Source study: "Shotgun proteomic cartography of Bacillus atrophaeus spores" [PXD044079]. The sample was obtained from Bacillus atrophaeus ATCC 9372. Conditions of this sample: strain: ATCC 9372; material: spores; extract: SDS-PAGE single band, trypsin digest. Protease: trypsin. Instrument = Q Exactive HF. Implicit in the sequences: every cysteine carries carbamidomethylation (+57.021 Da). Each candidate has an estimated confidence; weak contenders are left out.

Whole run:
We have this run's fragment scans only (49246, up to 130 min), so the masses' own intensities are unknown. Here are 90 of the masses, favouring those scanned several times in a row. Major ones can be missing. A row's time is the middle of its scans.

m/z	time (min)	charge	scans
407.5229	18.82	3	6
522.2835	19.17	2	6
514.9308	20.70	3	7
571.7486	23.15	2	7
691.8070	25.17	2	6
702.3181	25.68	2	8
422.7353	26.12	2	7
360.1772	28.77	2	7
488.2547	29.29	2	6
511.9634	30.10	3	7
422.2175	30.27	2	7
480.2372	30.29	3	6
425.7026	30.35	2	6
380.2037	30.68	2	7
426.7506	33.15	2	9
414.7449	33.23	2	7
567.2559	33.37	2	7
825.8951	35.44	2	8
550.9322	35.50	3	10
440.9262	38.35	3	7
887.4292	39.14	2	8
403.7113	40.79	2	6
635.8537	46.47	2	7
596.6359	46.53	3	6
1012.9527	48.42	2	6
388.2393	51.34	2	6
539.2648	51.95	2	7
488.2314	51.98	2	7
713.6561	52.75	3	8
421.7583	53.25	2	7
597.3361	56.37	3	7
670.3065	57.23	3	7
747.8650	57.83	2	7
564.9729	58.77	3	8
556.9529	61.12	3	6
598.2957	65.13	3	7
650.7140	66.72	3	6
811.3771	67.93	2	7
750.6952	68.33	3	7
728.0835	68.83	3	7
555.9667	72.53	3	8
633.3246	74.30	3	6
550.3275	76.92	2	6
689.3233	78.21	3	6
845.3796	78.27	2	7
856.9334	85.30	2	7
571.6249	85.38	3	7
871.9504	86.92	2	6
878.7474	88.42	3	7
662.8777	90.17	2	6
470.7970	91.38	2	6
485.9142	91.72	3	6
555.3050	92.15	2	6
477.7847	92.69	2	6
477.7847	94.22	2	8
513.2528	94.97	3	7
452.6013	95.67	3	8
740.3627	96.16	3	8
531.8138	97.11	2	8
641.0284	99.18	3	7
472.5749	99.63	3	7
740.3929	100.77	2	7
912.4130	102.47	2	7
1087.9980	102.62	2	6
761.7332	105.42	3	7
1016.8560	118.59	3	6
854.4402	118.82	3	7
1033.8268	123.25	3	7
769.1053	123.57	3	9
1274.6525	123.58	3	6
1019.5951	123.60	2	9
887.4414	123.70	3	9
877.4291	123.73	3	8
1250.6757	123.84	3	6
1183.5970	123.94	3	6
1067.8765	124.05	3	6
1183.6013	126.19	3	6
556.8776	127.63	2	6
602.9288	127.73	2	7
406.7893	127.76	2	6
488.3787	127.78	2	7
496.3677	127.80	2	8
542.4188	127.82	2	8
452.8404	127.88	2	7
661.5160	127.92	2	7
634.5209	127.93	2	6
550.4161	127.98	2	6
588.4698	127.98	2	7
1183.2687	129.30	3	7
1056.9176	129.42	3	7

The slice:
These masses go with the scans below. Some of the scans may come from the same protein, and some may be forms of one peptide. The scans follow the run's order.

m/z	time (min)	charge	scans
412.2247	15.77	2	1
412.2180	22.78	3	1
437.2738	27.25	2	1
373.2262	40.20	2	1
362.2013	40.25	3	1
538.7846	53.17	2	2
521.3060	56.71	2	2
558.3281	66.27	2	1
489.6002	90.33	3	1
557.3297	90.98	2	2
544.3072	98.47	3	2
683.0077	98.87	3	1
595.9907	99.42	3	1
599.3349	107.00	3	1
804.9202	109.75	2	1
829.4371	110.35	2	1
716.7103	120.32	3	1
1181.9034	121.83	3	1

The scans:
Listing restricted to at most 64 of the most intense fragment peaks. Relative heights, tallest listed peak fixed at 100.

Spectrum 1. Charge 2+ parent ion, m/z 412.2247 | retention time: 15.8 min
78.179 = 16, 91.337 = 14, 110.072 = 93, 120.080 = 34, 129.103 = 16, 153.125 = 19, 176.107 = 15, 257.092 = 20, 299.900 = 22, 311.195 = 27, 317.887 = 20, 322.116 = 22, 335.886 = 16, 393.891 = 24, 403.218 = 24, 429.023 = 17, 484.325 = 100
Peak assignments: 484.33 [y4] | 311.20 [y5++ +H] | 322.12 [b3-H2O] | 403.22 [precursor-H2O++] | 110.07 [H immonium]
Candidate: SDHPLVR [90%]
From: Cardiolipin synthase (BATR1942_16555, A0ABM5M1Y3)

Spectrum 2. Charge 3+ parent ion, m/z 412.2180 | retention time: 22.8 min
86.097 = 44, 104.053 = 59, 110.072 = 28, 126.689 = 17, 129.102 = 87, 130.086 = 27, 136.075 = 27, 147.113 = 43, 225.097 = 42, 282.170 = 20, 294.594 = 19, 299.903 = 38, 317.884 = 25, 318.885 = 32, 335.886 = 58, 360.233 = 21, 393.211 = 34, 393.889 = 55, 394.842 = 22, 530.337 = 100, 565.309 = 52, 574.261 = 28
Peak assignments: 147.11 [y1 +K] | 360.23 [y3 +GR] | 530.34 [y5 +GL] | 574.26 [b5] | 129.10 [y1-H2O] | 130.09 [y1-NH3] | 86.10 [L/I immonium] | 104.05 [M immonium]
Candidate: KMENAMGLGRK [90%]
From: Tryptophan--tRNA ligase (trpS, A0ABN3Z9P5)

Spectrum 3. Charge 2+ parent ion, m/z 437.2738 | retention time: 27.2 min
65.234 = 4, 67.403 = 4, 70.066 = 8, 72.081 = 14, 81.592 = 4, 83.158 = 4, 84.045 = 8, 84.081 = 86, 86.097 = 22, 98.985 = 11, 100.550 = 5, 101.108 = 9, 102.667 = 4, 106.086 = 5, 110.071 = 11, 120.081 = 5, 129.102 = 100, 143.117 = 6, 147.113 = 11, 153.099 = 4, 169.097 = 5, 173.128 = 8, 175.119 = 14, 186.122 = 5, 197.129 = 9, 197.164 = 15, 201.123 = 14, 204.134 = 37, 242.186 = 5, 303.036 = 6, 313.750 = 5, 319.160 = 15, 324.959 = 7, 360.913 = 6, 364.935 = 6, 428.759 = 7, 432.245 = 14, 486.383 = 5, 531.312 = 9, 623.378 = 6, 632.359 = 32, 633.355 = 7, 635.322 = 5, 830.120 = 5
Peak assignments: 147.11 [y1 +K] | 204.13 [y2 +G] | 319.16 [y3 +D] | 432.25 [y4 +I] | 531.31 [y5 +V] | 632.36 [y6 +T] | 242.19 [b2 +KI] | 129.10 [y1-H2O] | 186.12 [y2-H2O] | 101.11 [a1] | 428.76 [precursor-NH3++] | 72.08 [V immonium] | 84.08 [K-NH3 immonium] | 86.10 [L/I immonium]
Candidate: KITVIDGK [99%]
From: Cardiolipin synthase (BATR1942_16555, A0ABM5M1Y3)

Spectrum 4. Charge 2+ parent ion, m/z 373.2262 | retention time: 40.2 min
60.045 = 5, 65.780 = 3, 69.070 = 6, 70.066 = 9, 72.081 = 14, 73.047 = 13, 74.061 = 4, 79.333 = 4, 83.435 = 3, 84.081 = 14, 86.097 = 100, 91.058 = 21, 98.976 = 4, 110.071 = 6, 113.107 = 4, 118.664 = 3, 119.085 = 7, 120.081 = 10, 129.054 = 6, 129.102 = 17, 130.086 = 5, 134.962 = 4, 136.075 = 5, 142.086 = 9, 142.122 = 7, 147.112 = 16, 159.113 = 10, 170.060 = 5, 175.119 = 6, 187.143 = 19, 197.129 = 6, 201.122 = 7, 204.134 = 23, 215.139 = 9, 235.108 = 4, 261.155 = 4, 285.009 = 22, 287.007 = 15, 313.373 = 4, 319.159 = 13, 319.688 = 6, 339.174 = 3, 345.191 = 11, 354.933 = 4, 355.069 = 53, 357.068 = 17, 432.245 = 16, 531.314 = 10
Relative to scan 3, this peptide measures about 128.10 Da lighter. The peaks in common include scan 3's y1, y2, y3, y4 and y5.
Peak assignments: 147.11 [y1 +K] | 204.13 [y2 +G] | 319.16 [y3 +D] | 432.25 [y4 +I] | 531.31 [y5 +V] | 215.14 [b2 +IT] | 129.10 [y1-H2O] | 130.09 [y1-NH3] | 197.13 [b2-H2O] | 187.14 [a2] | 201.12 [internal TV] | 72.08 [V immonium] | 74.06 [T immonium] | 84.08 [K-NH3 immonium] | 86.10 [L/I immonium]
Candidate: ITVIDGK [99%]
From: Cardiolipin synthase (BATR1942_16555, A0ABM5M1Y3)

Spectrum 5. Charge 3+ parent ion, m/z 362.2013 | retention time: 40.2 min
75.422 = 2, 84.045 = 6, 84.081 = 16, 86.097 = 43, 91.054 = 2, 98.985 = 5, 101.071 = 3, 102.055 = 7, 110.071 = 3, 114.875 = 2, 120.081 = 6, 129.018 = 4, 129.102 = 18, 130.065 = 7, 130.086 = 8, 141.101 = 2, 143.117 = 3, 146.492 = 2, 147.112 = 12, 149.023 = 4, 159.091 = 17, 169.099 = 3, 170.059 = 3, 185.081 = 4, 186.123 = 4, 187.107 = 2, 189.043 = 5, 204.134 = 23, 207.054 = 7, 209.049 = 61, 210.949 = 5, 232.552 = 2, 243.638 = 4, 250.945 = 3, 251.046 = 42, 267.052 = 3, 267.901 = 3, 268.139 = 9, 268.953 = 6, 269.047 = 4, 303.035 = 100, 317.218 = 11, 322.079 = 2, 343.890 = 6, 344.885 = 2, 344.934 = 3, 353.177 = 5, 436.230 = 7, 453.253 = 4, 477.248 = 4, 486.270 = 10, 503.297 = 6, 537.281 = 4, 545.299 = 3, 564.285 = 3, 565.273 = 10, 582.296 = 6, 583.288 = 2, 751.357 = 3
Peak assignments: 147.11 [y1 +K] | 204.13 [y2 +G] | 317.22 [y3 +L] | 503.30 [y4 +W] | 453.25 [b4] | 582.30 [b5 +E] | 129.10 [y1-H2O] | 130.09 [y1-NH3] | 186.12 [y2-H2O] | 187.11 [y2-NH3] | 486.27 [y4-NH3] | 243.64 [y4-NH3++] | 268.14 [b2-NH3] | 436.23 [b4-NH3] | 564.29 [b5-H2O] | 565.27 [b5-NH3] | 751.36 [b6-NH3] | 101.07 [a1] | 84.05 [E-H2O immonium] | 84.08 [K-NH3 immonium] | 86.10 [L/I immonium] | 102.06 [E immonium] | 159.09 [W immonium]
Candidate: QRPAEWLGK [99%]
From: Cardiolipin synthase (BATR1942_16555, A0ABM5M1Y3)

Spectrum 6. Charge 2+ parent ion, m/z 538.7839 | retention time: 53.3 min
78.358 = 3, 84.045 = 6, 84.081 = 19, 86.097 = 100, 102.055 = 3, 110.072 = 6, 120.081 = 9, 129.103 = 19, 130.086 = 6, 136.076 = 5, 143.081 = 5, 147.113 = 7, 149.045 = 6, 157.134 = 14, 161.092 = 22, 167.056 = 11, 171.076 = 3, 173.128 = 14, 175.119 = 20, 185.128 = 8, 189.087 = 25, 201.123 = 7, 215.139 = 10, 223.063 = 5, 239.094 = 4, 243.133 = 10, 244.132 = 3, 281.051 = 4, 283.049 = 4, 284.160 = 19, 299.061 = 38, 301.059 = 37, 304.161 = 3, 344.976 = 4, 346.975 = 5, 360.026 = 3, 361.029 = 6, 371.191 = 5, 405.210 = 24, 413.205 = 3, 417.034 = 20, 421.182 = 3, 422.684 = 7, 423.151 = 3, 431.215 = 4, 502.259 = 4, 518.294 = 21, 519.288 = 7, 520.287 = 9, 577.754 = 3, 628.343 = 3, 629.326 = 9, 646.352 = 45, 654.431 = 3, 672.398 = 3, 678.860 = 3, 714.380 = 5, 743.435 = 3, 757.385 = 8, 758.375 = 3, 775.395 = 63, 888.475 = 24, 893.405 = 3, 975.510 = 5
Peak assignments: 175.12 [y1 +R] | 304.16 [y2 +E] | 405.21 [y3 +T] | 518.29 [y4 +I] | 646.35 [y5 +Q] | 775.40 [y6 +E] | 888.48 [y7 +I] | 975.51 [y8 +S] | 189.09 [b2 +TS] | 431.22 [b4 +IE] | 628.34 [y5-H2O] | 629.33 [y5-NH3] | 757.39 [y6-H2O] | 758.38 [y6-NH3] | 171.08 [b2-H2O] | 284.16 [b3-H2O] | 413.21 [b4-H2O] | 161.09 [a2] | 173.13 [internal SI-CO] | 201.12 [internal SI] | 215.14 [internal IT] | 243.13 [internal IE] | 371.19 [internal IEQ] | 84.05 [E-H2O immonium] | 86.10 [L/I immonium] | 102.06 [E immonium]
Candidate: TSIEQITER [99%]
From: Cytochrome P450 of bacillaene metabolism (BATR1942_06420, A0ABN3ZBQ5)

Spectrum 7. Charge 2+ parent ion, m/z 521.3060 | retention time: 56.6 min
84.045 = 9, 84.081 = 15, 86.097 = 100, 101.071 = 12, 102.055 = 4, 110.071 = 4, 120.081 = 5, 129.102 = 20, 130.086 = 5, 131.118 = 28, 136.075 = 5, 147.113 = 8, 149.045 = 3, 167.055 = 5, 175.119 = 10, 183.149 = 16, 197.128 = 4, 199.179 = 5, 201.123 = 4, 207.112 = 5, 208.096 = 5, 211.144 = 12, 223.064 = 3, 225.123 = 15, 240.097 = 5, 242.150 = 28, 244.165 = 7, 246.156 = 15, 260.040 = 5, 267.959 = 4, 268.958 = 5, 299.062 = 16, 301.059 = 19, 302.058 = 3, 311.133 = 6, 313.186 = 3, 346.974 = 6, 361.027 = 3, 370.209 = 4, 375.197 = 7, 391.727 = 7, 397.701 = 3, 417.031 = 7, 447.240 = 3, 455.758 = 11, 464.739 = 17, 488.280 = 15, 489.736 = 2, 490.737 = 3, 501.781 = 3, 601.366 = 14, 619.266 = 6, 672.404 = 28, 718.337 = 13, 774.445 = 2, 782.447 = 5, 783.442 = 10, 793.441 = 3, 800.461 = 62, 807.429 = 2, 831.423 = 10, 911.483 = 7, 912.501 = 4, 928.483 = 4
Peak assignments: 175.12 [y1 +R] | 246.16 [y2 +A] | 375.20 [y3 +E] | 488.28 [y4 +L] | 601.37 [y5 +L] | 672.40 [y6 +A] | 800.46 [y7 +Q] | 242.15 [b2 +LQ] | 370.21 [b3 +Q] | 782.45 [y7-H2O] | 783.44 [y7-NH3] | 391.73 [y7-H2O++] | 455.76 [y8-H2O++] | 225.12 [b2-NH3] | 313.19 [internal QAL] | 84.05 [E-H2O immonium] | 86.10 [L/I immonium] | 101.07 [Q immonium] | 102.06 [E immonium]
Candidate: LQQALLEAR [99%]
From: Cardiolipin synthase (BATR1942_16555, A0ABM5M1Y3)

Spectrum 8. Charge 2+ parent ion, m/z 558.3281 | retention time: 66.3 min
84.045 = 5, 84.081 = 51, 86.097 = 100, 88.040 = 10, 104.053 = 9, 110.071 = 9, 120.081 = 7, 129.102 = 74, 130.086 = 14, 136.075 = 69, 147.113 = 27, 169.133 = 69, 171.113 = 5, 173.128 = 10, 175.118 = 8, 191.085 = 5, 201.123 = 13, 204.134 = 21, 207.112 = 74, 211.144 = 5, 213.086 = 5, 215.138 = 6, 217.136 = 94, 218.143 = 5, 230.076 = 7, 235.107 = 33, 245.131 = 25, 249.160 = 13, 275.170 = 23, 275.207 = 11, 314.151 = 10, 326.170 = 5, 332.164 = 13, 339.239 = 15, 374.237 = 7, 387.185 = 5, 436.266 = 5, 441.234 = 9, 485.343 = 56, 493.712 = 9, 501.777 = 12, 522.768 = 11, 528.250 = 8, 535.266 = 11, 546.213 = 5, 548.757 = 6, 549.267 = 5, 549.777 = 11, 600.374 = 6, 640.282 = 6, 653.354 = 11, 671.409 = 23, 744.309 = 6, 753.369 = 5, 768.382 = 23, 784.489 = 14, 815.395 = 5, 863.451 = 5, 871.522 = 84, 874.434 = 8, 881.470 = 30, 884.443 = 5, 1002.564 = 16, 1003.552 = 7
Peak assignments: 147.11 [y1 +K] | 275.21 [y2 +K] | 485.34 [y4 +PL] | 600.37 [y5 +D] | 671.41 [y6 +A] | 784.49 [y7 +L] | 871.52 [y8 +S] | 436.27 [y8++] | 1002.56 [y9 +M] | 245.13 [b2 +IM] | 332.16 [b3 +S] | 129.10 [y1-H2O] | 130.09 [y1-NH3] | 314.15 [b3-H2O] | 217.14 [a2] | 173.13 [internal SL-CO] | 201.12 [internal SL] | 211.14 [internal PL] | 213.09 [internal DP] | 326.17 [internal DPL] | 339.24 [internal PLK] | 387.19 [internal SLAD] | 84.08 [K-NH3 immonium] | 86.10 [L/I immonium] | 88.04 [D immonium] | 104.05 [M immonium]
Candidate: IMSLADPLKK [99%]
From: Tryptophan--tRNA ligase (trpS, A0ABN3Z9P5)

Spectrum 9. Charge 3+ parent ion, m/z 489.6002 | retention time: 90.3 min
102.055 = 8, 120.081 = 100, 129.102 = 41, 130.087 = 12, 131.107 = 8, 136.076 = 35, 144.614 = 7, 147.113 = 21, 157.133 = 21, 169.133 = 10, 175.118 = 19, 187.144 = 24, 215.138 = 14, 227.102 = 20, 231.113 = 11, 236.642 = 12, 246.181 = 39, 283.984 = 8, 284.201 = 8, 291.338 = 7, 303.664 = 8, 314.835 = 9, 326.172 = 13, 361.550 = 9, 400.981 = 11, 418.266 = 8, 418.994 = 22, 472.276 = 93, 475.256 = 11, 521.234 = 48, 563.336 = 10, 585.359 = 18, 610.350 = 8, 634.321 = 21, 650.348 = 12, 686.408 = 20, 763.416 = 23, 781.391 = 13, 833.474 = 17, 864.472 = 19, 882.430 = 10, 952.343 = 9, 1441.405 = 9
Peak assignments: 147.11 [y1 +K] | 246.18 [y2 +V] | 472.28 [y4 +PE] | 236.64 [y4++] | 585.36 [y5 +I] | 686.41 [y6 +T] | 833.47 [y7 +F] | 521.23 [b4] | 634.32 [b5 +I] | 781.39 [b6 +F] | 882.43 [b7 +T] | 129.10 [y1-H2O] | 130.09 [y1-NH3] | 187.14 [internal TI-CO] | 215.14 [internal TI] | 227.10 [internal PE] | 326.17 [internal PEV] | 102.06 [E immonium] | 120.08 [F immonium] | 136.08 [Y immonium]
Candidate: KYNDIFTIPEVK [99%]
From: Tryptophan--tRNA ligase (trpS, A0ABN3Z9P5)

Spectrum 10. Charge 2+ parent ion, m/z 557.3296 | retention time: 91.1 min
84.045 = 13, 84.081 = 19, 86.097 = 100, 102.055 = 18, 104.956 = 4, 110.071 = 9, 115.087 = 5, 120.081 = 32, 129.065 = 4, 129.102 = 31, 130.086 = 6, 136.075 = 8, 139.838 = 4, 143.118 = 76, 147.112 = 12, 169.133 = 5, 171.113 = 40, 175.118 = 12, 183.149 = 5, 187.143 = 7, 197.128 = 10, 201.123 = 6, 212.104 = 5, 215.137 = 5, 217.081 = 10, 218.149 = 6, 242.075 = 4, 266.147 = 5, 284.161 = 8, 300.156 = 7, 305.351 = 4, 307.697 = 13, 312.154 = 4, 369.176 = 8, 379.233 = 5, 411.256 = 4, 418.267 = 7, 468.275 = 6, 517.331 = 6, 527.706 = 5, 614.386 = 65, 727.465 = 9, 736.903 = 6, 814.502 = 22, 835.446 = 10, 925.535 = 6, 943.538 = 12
Peak assignments: 147.11 [y1 +K] | 218.15 [y2 +A] | 418.27 [y4 +SL] | 517.33 [y5 +V] | 614.39 [y6 +P] | 307.70 [y6++] | 727.47 [y7 +L] | 814.50 [y8 +S] | 943.54 [y9 +E] | 171.11 [b2 +GL] | 300.16 [b3 +E] | 129.10 [y1-H2O] | 130.09 [y1-NH3] | 201.12 [y2-NH3] | 925.54 [y9-H2O] | 369.18 [b4-H2O] | 143.12 [a2] | 169.13 [internal PV-CO] | 197.13 [internal PV] | 217.08 [internal ES] | 266.15 [internal PVS-H2O] | 284.16 [internal PVS] | 84.05 [E-H2O immonium] | 84.08 [K-NH3 immonium] | 86.10 [L/I immonium] | 102.06 [E immonium]
Candidate: GLESLPVSLAK [99%]
From: Cytochrome P450 of bacillaene metabolism (BATR1942_06420, A0ABN3ZBQ5)

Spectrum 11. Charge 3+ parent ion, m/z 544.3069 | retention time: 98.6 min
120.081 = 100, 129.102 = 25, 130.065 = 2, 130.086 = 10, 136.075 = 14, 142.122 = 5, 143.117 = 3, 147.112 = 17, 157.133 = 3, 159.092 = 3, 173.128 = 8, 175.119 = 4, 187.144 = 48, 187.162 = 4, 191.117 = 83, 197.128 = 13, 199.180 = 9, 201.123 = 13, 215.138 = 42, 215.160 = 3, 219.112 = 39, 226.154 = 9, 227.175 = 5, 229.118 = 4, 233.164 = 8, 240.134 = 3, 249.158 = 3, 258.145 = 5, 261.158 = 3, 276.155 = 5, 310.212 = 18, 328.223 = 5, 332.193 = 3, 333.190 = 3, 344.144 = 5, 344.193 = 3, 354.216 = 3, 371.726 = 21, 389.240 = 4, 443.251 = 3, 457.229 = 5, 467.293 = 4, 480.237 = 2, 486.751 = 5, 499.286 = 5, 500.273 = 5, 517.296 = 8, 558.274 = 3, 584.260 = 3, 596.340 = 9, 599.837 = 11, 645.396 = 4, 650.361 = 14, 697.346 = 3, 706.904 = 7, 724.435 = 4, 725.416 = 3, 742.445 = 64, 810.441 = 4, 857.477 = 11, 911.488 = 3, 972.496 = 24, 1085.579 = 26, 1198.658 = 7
Peak assignments: 147.11 [y1 +K] | 276.16 [y2 +E] | 389.24 [y3 +L] | 517.30 [y4 +Q] | 645.40 [y5 +K] | 742.45 [y6 +P] | 371.73 [y6++] | 857.48 [y7 +D] | 972.50 [y8 +D] | 486.75 [y8++] | 1085.58 [y9 +L] | 1198.66 [y10 +L] | 599.84 [y10++] | 650.36 [y11++ +T] | 706.90 [y12++ +I] | 219.11 [b2 +AF] | 332.19 [b3 +I] | 129.10 [y1-H2O] | 130.09 [y1-NH3] | 258.15 [y2-H2O] | 499.29 [y4-H2O] | 500.27 [y4-NH3] | 724.44 [y6-H2O] | 725.42 [y6-NH3] | 191.12 [a2] | 187.14 [internal IT-CO] | 197.13 [internal IT-H2O] | 199.18 [internal LL-CO] | 201.12 [internal LD-CO] | 215.14 [internal IT] | 226.15 [internal PK] | 227.18 [internal LL] | 229.12 [internal LD] | 233.16 [internal FI-CO] | 261.16 [internal FI] | 310.21 [internal ITL-H2O] | 328.22 [internal ITL] | 344.14 [internal LDD] | 443.25 [internal TLLD] | 457.23 [internal LLDD] | 467.29 [internal PKQL] | 596.34 [internal PKQLE] | 120.08 [F immonium]
Candidate: AFITLLDDPKQLEK [99%]
From: Tryptophan--tRNA ligase (trpS, A0ABN3Z9P5)

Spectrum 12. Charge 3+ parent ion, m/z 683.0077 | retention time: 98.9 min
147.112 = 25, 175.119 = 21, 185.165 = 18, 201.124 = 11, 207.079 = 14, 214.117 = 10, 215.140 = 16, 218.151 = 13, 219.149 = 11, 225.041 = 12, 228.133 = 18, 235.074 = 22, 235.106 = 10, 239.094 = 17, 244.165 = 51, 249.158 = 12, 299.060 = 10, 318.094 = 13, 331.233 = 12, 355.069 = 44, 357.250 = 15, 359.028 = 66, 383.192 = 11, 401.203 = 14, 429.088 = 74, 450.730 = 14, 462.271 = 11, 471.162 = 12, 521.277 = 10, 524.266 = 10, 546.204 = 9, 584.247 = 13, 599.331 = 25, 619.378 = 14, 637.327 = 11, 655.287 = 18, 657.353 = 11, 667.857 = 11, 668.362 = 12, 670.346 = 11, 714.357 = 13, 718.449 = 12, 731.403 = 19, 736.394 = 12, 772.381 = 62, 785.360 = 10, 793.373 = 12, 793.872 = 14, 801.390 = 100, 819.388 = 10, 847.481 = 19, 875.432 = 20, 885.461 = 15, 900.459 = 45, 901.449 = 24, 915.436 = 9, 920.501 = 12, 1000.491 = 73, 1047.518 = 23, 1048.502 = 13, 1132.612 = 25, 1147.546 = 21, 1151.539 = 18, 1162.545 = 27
Peak assignments: 147.11 [y1 +K] | 218.15 [y2 +A] | 331.23 [y3 +L] | 462.27 [y4 +M] | 599.33 [y5 +H] | 714.36 [y6 +D] | 801.39 [y7 +S] | 401.20 [y7++] | 900.46 [y8 +V] | 450.73 [y8++] | 1047.52 [y9 +F] | 524.27 [y9++] | 1162.55 [y10 +D] | 657.35 [b6] | 772.38 [b7 +D] | 885.46 [b8 +I] | 1000.49 [b9 +D] | 1147.55 [b10 +F] | 793.37 [b14++] | 915.44 [b16++ +ML] | 201.12 [y2-NH3] | 219.15 [b4-H2O++] | 214.12 [internal NV] | 228.13 [internal LN] | 318.09 [internal SDD] | 471.16 [internal SDHM] | 793.87 [b14++ iso1]
Candidate: KLNVSDDIDFVSDHMLAK [99%]
From: Cytochrome P450 of bacillaene metabolism (BATR1942_06420, A0ABN3ZBQ5)

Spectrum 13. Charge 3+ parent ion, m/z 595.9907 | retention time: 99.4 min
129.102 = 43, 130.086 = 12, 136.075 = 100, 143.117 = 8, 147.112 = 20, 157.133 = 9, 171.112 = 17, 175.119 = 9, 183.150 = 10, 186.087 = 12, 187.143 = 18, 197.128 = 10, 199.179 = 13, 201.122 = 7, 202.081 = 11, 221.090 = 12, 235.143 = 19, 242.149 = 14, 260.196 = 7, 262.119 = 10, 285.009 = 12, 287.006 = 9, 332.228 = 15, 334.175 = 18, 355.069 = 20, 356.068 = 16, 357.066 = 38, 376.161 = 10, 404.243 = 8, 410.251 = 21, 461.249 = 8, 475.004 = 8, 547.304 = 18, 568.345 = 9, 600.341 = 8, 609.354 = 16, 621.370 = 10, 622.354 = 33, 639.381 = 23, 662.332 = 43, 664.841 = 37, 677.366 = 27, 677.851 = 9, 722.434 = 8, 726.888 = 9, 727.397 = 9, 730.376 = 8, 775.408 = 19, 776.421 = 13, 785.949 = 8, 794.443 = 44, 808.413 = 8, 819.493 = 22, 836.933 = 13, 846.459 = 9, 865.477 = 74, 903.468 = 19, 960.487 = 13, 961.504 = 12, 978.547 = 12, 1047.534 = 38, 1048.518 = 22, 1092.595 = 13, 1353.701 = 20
Peak assignments: 147.11 [y1 +K] | 332.23 [y3 +GK] | 794.44 [y7] | 865.48 [y8 +A] | 978.55 [y9 +I] | 1092.60 [y10 +N] | 1353.70 [y13 +GGF] | 677.37 [y13++] | 726.89 [y14++ +V] | 836.93 [y16++ +GY] | 171.11 [b2 +IG] | 334.18 [b3 +Y] | 808.41 [b8] | 129.10 [y1-H2O] | 130.09 [y1-NH3] | 776.42 [y7-H2O] | 903.47 [b9-H2O] | 143.12 [a2] | 242.15 [internal IAG] | 262.12 [internal GGF] | 376.16 [internal GGFN] | 136.08 [Y immonium]
Candidate: IGYVGGFNIAGEYLGKK [99%]
From: Cardiolipin synthase (BATR1942_16555, A0ABM5M1Y3)

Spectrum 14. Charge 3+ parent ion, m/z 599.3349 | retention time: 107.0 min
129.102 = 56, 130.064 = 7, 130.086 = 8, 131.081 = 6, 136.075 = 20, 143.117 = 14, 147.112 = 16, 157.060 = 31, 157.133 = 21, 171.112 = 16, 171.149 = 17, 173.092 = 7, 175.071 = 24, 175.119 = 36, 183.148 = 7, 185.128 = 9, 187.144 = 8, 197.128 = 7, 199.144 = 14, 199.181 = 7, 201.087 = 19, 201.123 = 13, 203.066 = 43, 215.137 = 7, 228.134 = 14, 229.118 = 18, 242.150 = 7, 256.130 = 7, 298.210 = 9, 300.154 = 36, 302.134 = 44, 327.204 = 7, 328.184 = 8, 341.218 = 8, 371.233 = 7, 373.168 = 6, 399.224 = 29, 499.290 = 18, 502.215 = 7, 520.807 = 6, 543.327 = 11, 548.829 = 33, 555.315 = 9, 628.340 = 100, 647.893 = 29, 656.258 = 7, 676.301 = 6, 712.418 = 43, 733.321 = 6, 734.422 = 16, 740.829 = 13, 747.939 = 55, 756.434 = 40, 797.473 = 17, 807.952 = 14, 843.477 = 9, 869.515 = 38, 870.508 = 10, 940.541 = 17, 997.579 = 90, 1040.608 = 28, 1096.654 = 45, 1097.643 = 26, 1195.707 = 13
Peak assignments: 175.12 [y1 +R] | 628.34 [y5] | 756.43 [y6 +K] | 869.52 [y7 +L] | 940.54 [y8 +A] | 997.58 [y9 +G] | 499.29 [y9++] | 1096.65 [y10 +V] | 548.83 [y10++] | 1195.71 [y11 +V] | 647.89 [y12++ +V] | 712.42 [y13++ +E] | 747.94 [y14++ +A] | 797.47 [y15++ +V] | 203.07 [b2 +SD] | 302.13 [b3 +V] | 373.17 [b4 +A] | 502.22 [b5 +E] | 175.07 [a2] | 143.12 [internal VA-CO] | 157.13 [internal AL-CO] | 171.11 [internal VA] | 171.15 [internal VV-CO] | 173.09 [internal AE-CO] | 185.13 [internal AL] | 199.14 [internal VV] | 201.09 [internal AE] | 201.12 [internal EV-CO] | 228.13 [internal VGA] | 229.12 [internal EV] | 242.15 [internal IQ] | 298.21 [internal VVV] | 300.15 [internal VAE] | 327.20 [internal VVGA] | 328.18 [internal EVV] | 341.22 [internal VGAL] | 399.22 [internal VAEV]
Candidate: SDVAEVVVGALKPIQDR [99%]
From: Tryptophan--tRNA ligase (trpS, A0ABN3Z9P5)

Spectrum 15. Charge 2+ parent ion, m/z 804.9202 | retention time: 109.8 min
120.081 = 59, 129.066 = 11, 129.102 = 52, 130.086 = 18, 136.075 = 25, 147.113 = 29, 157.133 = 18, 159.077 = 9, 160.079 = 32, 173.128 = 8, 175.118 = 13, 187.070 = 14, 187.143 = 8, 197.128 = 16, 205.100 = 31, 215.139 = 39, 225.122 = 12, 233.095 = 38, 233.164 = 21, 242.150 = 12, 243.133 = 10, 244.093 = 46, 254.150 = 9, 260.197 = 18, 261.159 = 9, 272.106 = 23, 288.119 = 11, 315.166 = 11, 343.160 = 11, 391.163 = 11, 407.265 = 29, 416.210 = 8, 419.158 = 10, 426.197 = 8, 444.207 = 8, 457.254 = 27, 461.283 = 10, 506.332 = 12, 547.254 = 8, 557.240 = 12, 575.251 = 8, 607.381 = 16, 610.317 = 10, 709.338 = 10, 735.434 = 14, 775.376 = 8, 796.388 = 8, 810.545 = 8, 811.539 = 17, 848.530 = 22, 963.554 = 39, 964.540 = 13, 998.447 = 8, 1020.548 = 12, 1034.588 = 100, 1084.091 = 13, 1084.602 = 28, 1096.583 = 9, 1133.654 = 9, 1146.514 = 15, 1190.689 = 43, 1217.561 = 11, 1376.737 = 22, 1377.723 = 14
Peak assignments: 147.11 [y1 +K] | 260.20 [y2 +L] | 407.27 [y3 +F] | 506.33 [y4 +V] | 607.38 [y5 +T] | 735.43 [y6 +Q] | 848.53 [y7 +L] | 963.55 [y8 +D] | 1034.59 [y9 +A] | 1133.65 [y10 +V] | 1190.69 [y11 +G] | 1376.74 [y13 +GE] | 233.10 [b2 +MT] | 419.16 [b4 +GE] | 575.25 [b6 +GV] | 129.10 [y1-H2O] | 130.09 [y1-NH3] | 272.11 [b3-H2O] | 557.24 [b6-H2O] | 205.10 [a2] | 391.16 [a4] | 547.25 [a6] | 159.08 [internal TG] | 187.07 [internal GE] | 233.16 [internal FL-CO] | 242.15 [internal LQ] | 244.09 [internal GEG] | 261.16 [internal FL] | 288.12 [internal TGE] | 343.16 [internal GEGV] | 120.08 [F immonium]
Candidate: MTGEGVADLQTVFLK [99%]
From: Cardiolipin synthase (BATR1942_16555, A0ABM5M1Y3)

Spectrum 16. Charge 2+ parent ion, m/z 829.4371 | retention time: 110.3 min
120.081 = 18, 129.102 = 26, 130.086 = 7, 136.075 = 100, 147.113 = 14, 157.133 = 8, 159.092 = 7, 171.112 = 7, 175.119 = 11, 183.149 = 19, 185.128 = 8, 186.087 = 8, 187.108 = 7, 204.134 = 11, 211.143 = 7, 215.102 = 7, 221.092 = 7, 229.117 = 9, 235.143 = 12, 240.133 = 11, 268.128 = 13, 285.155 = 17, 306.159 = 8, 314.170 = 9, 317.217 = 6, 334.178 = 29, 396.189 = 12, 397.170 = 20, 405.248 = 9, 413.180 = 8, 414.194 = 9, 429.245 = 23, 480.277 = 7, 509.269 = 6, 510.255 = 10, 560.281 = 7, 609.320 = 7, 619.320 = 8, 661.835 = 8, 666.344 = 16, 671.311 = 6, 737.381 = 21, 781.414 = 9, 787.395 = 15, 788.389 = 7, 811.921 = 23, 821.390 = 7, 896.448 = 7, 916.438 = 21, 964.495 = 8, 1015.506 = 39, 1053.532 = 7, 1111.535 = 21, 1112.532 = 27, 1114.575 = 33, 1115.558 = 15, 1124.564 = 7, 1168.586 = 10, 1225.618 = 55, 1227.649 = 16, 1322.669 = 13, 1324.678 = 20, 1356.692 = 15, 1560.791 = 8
Relative to scan 13, this peptide measures about 128.09 Da lighter. Shared peaks include that scan's b2, b3 and y1. Moved by the same mass: scan 13's y3 to 204.13 (y2 here), y7 to 666.34 (y6 here), y8 to 737.38 (y7 here), y10 to 964.50 (y9 here), y13 to 1225.62 (y12 here).
Peak assignments: 147.11 [y1 +K] | 204.13 [y2 +G] | 317.22 [y3 +L] | 480.28 [y4 +Y] | 609.32 [y5 +E] | 666.34 [y6 +G] | 737.38 [y7 +A] | 964.50 [y9 +NI] | 1168.59 [y11 +GF] | 1225.62 [y12 +G] | 1324.68 [y13 +V] | 171.11 [b2 +IG] | 334.18 [b3 +Y] | 129.10 [y1-H2O] | 130.09 [y1-NH3] | 187.11 [y2-NH3] | 120.08 [F immonium] | 136.08 [Y immonium]
Candidate: IGYVGGFNIAGEYLGK [99%]
From: Cardiolipin synthase (BATR1942_16555, A0ABM5M1Y3)

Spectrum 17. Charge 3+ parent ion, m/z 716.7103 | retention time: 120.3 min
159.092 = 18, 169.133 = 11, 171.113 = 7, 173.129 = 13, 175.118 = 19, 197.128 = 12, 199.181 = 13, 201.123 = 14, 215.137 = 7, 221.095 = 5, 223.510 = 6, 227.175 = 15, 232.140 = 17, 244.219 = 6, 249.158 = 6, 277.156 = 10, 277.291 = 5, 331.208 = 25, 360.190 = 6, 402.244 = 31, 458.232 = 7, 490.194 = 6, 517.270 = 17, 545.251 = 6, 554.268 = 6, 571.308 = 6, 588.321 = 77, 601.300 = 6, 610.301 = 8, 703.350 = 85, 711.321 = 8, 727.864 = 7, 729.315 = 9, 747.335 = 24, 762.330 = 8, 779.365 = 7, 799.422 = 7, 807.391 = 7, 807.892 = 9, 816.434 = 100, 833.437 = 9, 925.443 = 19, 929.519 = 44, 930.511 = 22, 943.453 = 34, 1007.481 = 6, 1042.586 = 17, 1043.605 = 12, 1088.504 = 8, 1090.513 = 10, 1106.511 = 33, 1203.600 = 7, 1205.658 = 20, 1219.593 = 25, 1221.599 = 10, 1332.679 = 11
Peak assignments: 175.12 [y1 +R] | 232.14 [y2 +G] | 331.21 [y3 +V] | 402.24 [y4 +A] | 588.32 [y5 +W] | 703.35 [y6 +D] | 816.43 [y7 +L] | 929.52 [y8 +L] | 1042.59 [y9 +L] | 1205.66 [y10 +Y] | 747.34 [b7] | 943.45 [b9 +PV] | 1106.51 [b10 +Y] | 1219.59 [b11 +L] | 610.30 [b11++] | 1332.68 [b12 +L] | 729.32 [b7-H2O] | 925.44 [b9-H2O] | 1088.50 [b10-H2O] | 545.25 [b10-NH3++] | 601.30 [b11-H2O++] | 169.13 [internal PV-CO] | 171.11 [internal AV] | 197.13 [internal PV] | 199.18 [internal LL-CO] | 227.18 [internal LL] | 249.16 [internal YL-CO] | 277.16 [internal YL] | 360.19 [internal PVY] | 159.09 [W immonium]
Candidate: EKAETGMPVYLLLDWAVGR [99%]
From: Cardiolipin synthase (BATR1942_16555, A0ABM5M1Y3)

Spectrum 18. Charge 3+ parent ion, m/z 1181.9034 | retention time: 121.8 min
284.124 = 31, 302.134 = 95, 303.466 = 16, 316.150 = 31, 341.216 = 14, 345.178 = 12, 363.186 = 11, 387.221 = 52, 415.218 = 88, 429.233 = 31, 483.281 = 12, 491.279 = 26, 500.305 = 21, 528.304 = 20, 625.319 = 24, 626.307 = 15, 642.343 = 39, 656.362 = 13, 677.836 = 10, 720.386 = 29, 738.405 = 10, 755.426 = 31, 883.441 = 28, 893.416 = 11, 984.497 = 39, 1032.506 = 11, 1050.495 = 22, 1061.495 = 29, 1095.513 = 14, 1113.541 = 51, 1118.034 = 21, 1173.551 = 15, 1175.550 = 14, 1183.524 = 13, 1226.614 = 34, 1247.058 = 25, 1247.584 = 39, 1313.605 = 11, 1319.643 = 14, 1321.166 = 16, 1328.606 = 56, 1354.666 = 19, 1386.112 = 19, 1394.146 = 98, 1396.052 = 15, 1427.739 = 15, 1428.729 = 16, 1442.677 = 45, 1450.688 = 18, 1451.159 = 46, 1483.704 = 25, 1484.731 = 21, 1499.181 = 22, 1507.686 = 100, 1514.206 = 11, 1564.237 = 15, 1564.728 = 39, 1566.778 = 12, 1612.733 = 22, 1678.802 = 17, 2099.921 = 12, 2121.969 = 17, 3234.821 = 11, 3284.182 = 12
Peak assignments: nothing assigned
Candidate: not identified

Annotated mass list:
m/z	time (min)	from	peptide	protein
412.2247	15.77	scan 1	SDHPLVR	Cardiolipin synthase (A0ABM5M1Y3)
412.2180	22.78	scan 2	KMENAMGLGRK	trpS
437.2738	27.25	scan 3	KITVIDGK	Cardiolipin synthase (A0ABM5M1Y3)
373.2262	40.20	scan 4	ITVIDGK	Cardiolipin synthase (A0ABM5M1Y3)
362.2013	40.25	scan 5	QRPAEWLGK	Cardiolipin synthase (A0ABM5M1Y3)
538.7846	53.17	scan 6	TSIEQITER	Cytochrome P450 of bacillaene metabolism (A0ABN3ZBQ5)
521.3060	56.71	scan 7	LQQALLEAR	Cardiolipin synthase (A0ABM5M1Y3)
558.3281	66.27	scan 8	IMSLADPLKK	trpS
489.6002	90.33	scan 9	KYNDIFTIPEVK	trpS
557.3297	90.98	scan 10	GLESLPVSLAK	Cytochrome P450 of bacillaene metabolism (A0ABN3ZBQ5)
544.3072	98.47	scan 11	AFITLLDDPKQLEK	trpS
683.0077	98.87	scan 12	KLNVSDDIDFVSDHMLAK	Cytochrome P450 of bacillaene metabolism (A0ABN3ZBQ5)
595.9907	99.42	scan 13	IGYVGGFNIAGEYLGKK	Cardiolipin synthase (A0ABM5M1Y3)
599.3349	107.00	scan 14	SDVAEVVVGALKPIQDR	trpS
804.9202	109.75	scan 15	MTGEGVADLQTVFLK	Cardiolipin synthase (A0ABM5M1Y3)
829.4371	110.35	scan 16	IGYVGGFNIAGEYLGK	Cardiolipin synthase (A0ABM5M1Y3)
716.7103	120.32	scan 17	EKAETGMPVYLLLDWAVGR	Cardiolipin synthase (A0ABM5M1Y3)
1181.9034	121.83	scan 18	not assigned	-

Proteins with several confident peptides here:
- Scans 1, 3, 4, 5, 7, 13, 15, 16 and 17: 9 peptides of Cardiolipin synthase (BATR1942_16555, A0ABM5M1Y3). These scans cover residues 91-109, 148-172, 185-199, 263-271, 285-291 and 385-393 of its 399 residues.
- Scans 2, 8, 9, 11 and 14: 5 peptides of Tryptophan--tRNA ligase (trpS, A0ABN3Z9P5). These scans cover residues 165-176, 184-193, 203-216, 271-287 and 318-328 of its 330 residues.
- Scans 6, 10 and 12: 3 peptides of Cytochrome P450 of bacillaene metabolism (BATR1942_06420, A0ABN3ZBQ5). These scans cover residues 77-94, 120-128 and 395-405 of its 413 residues.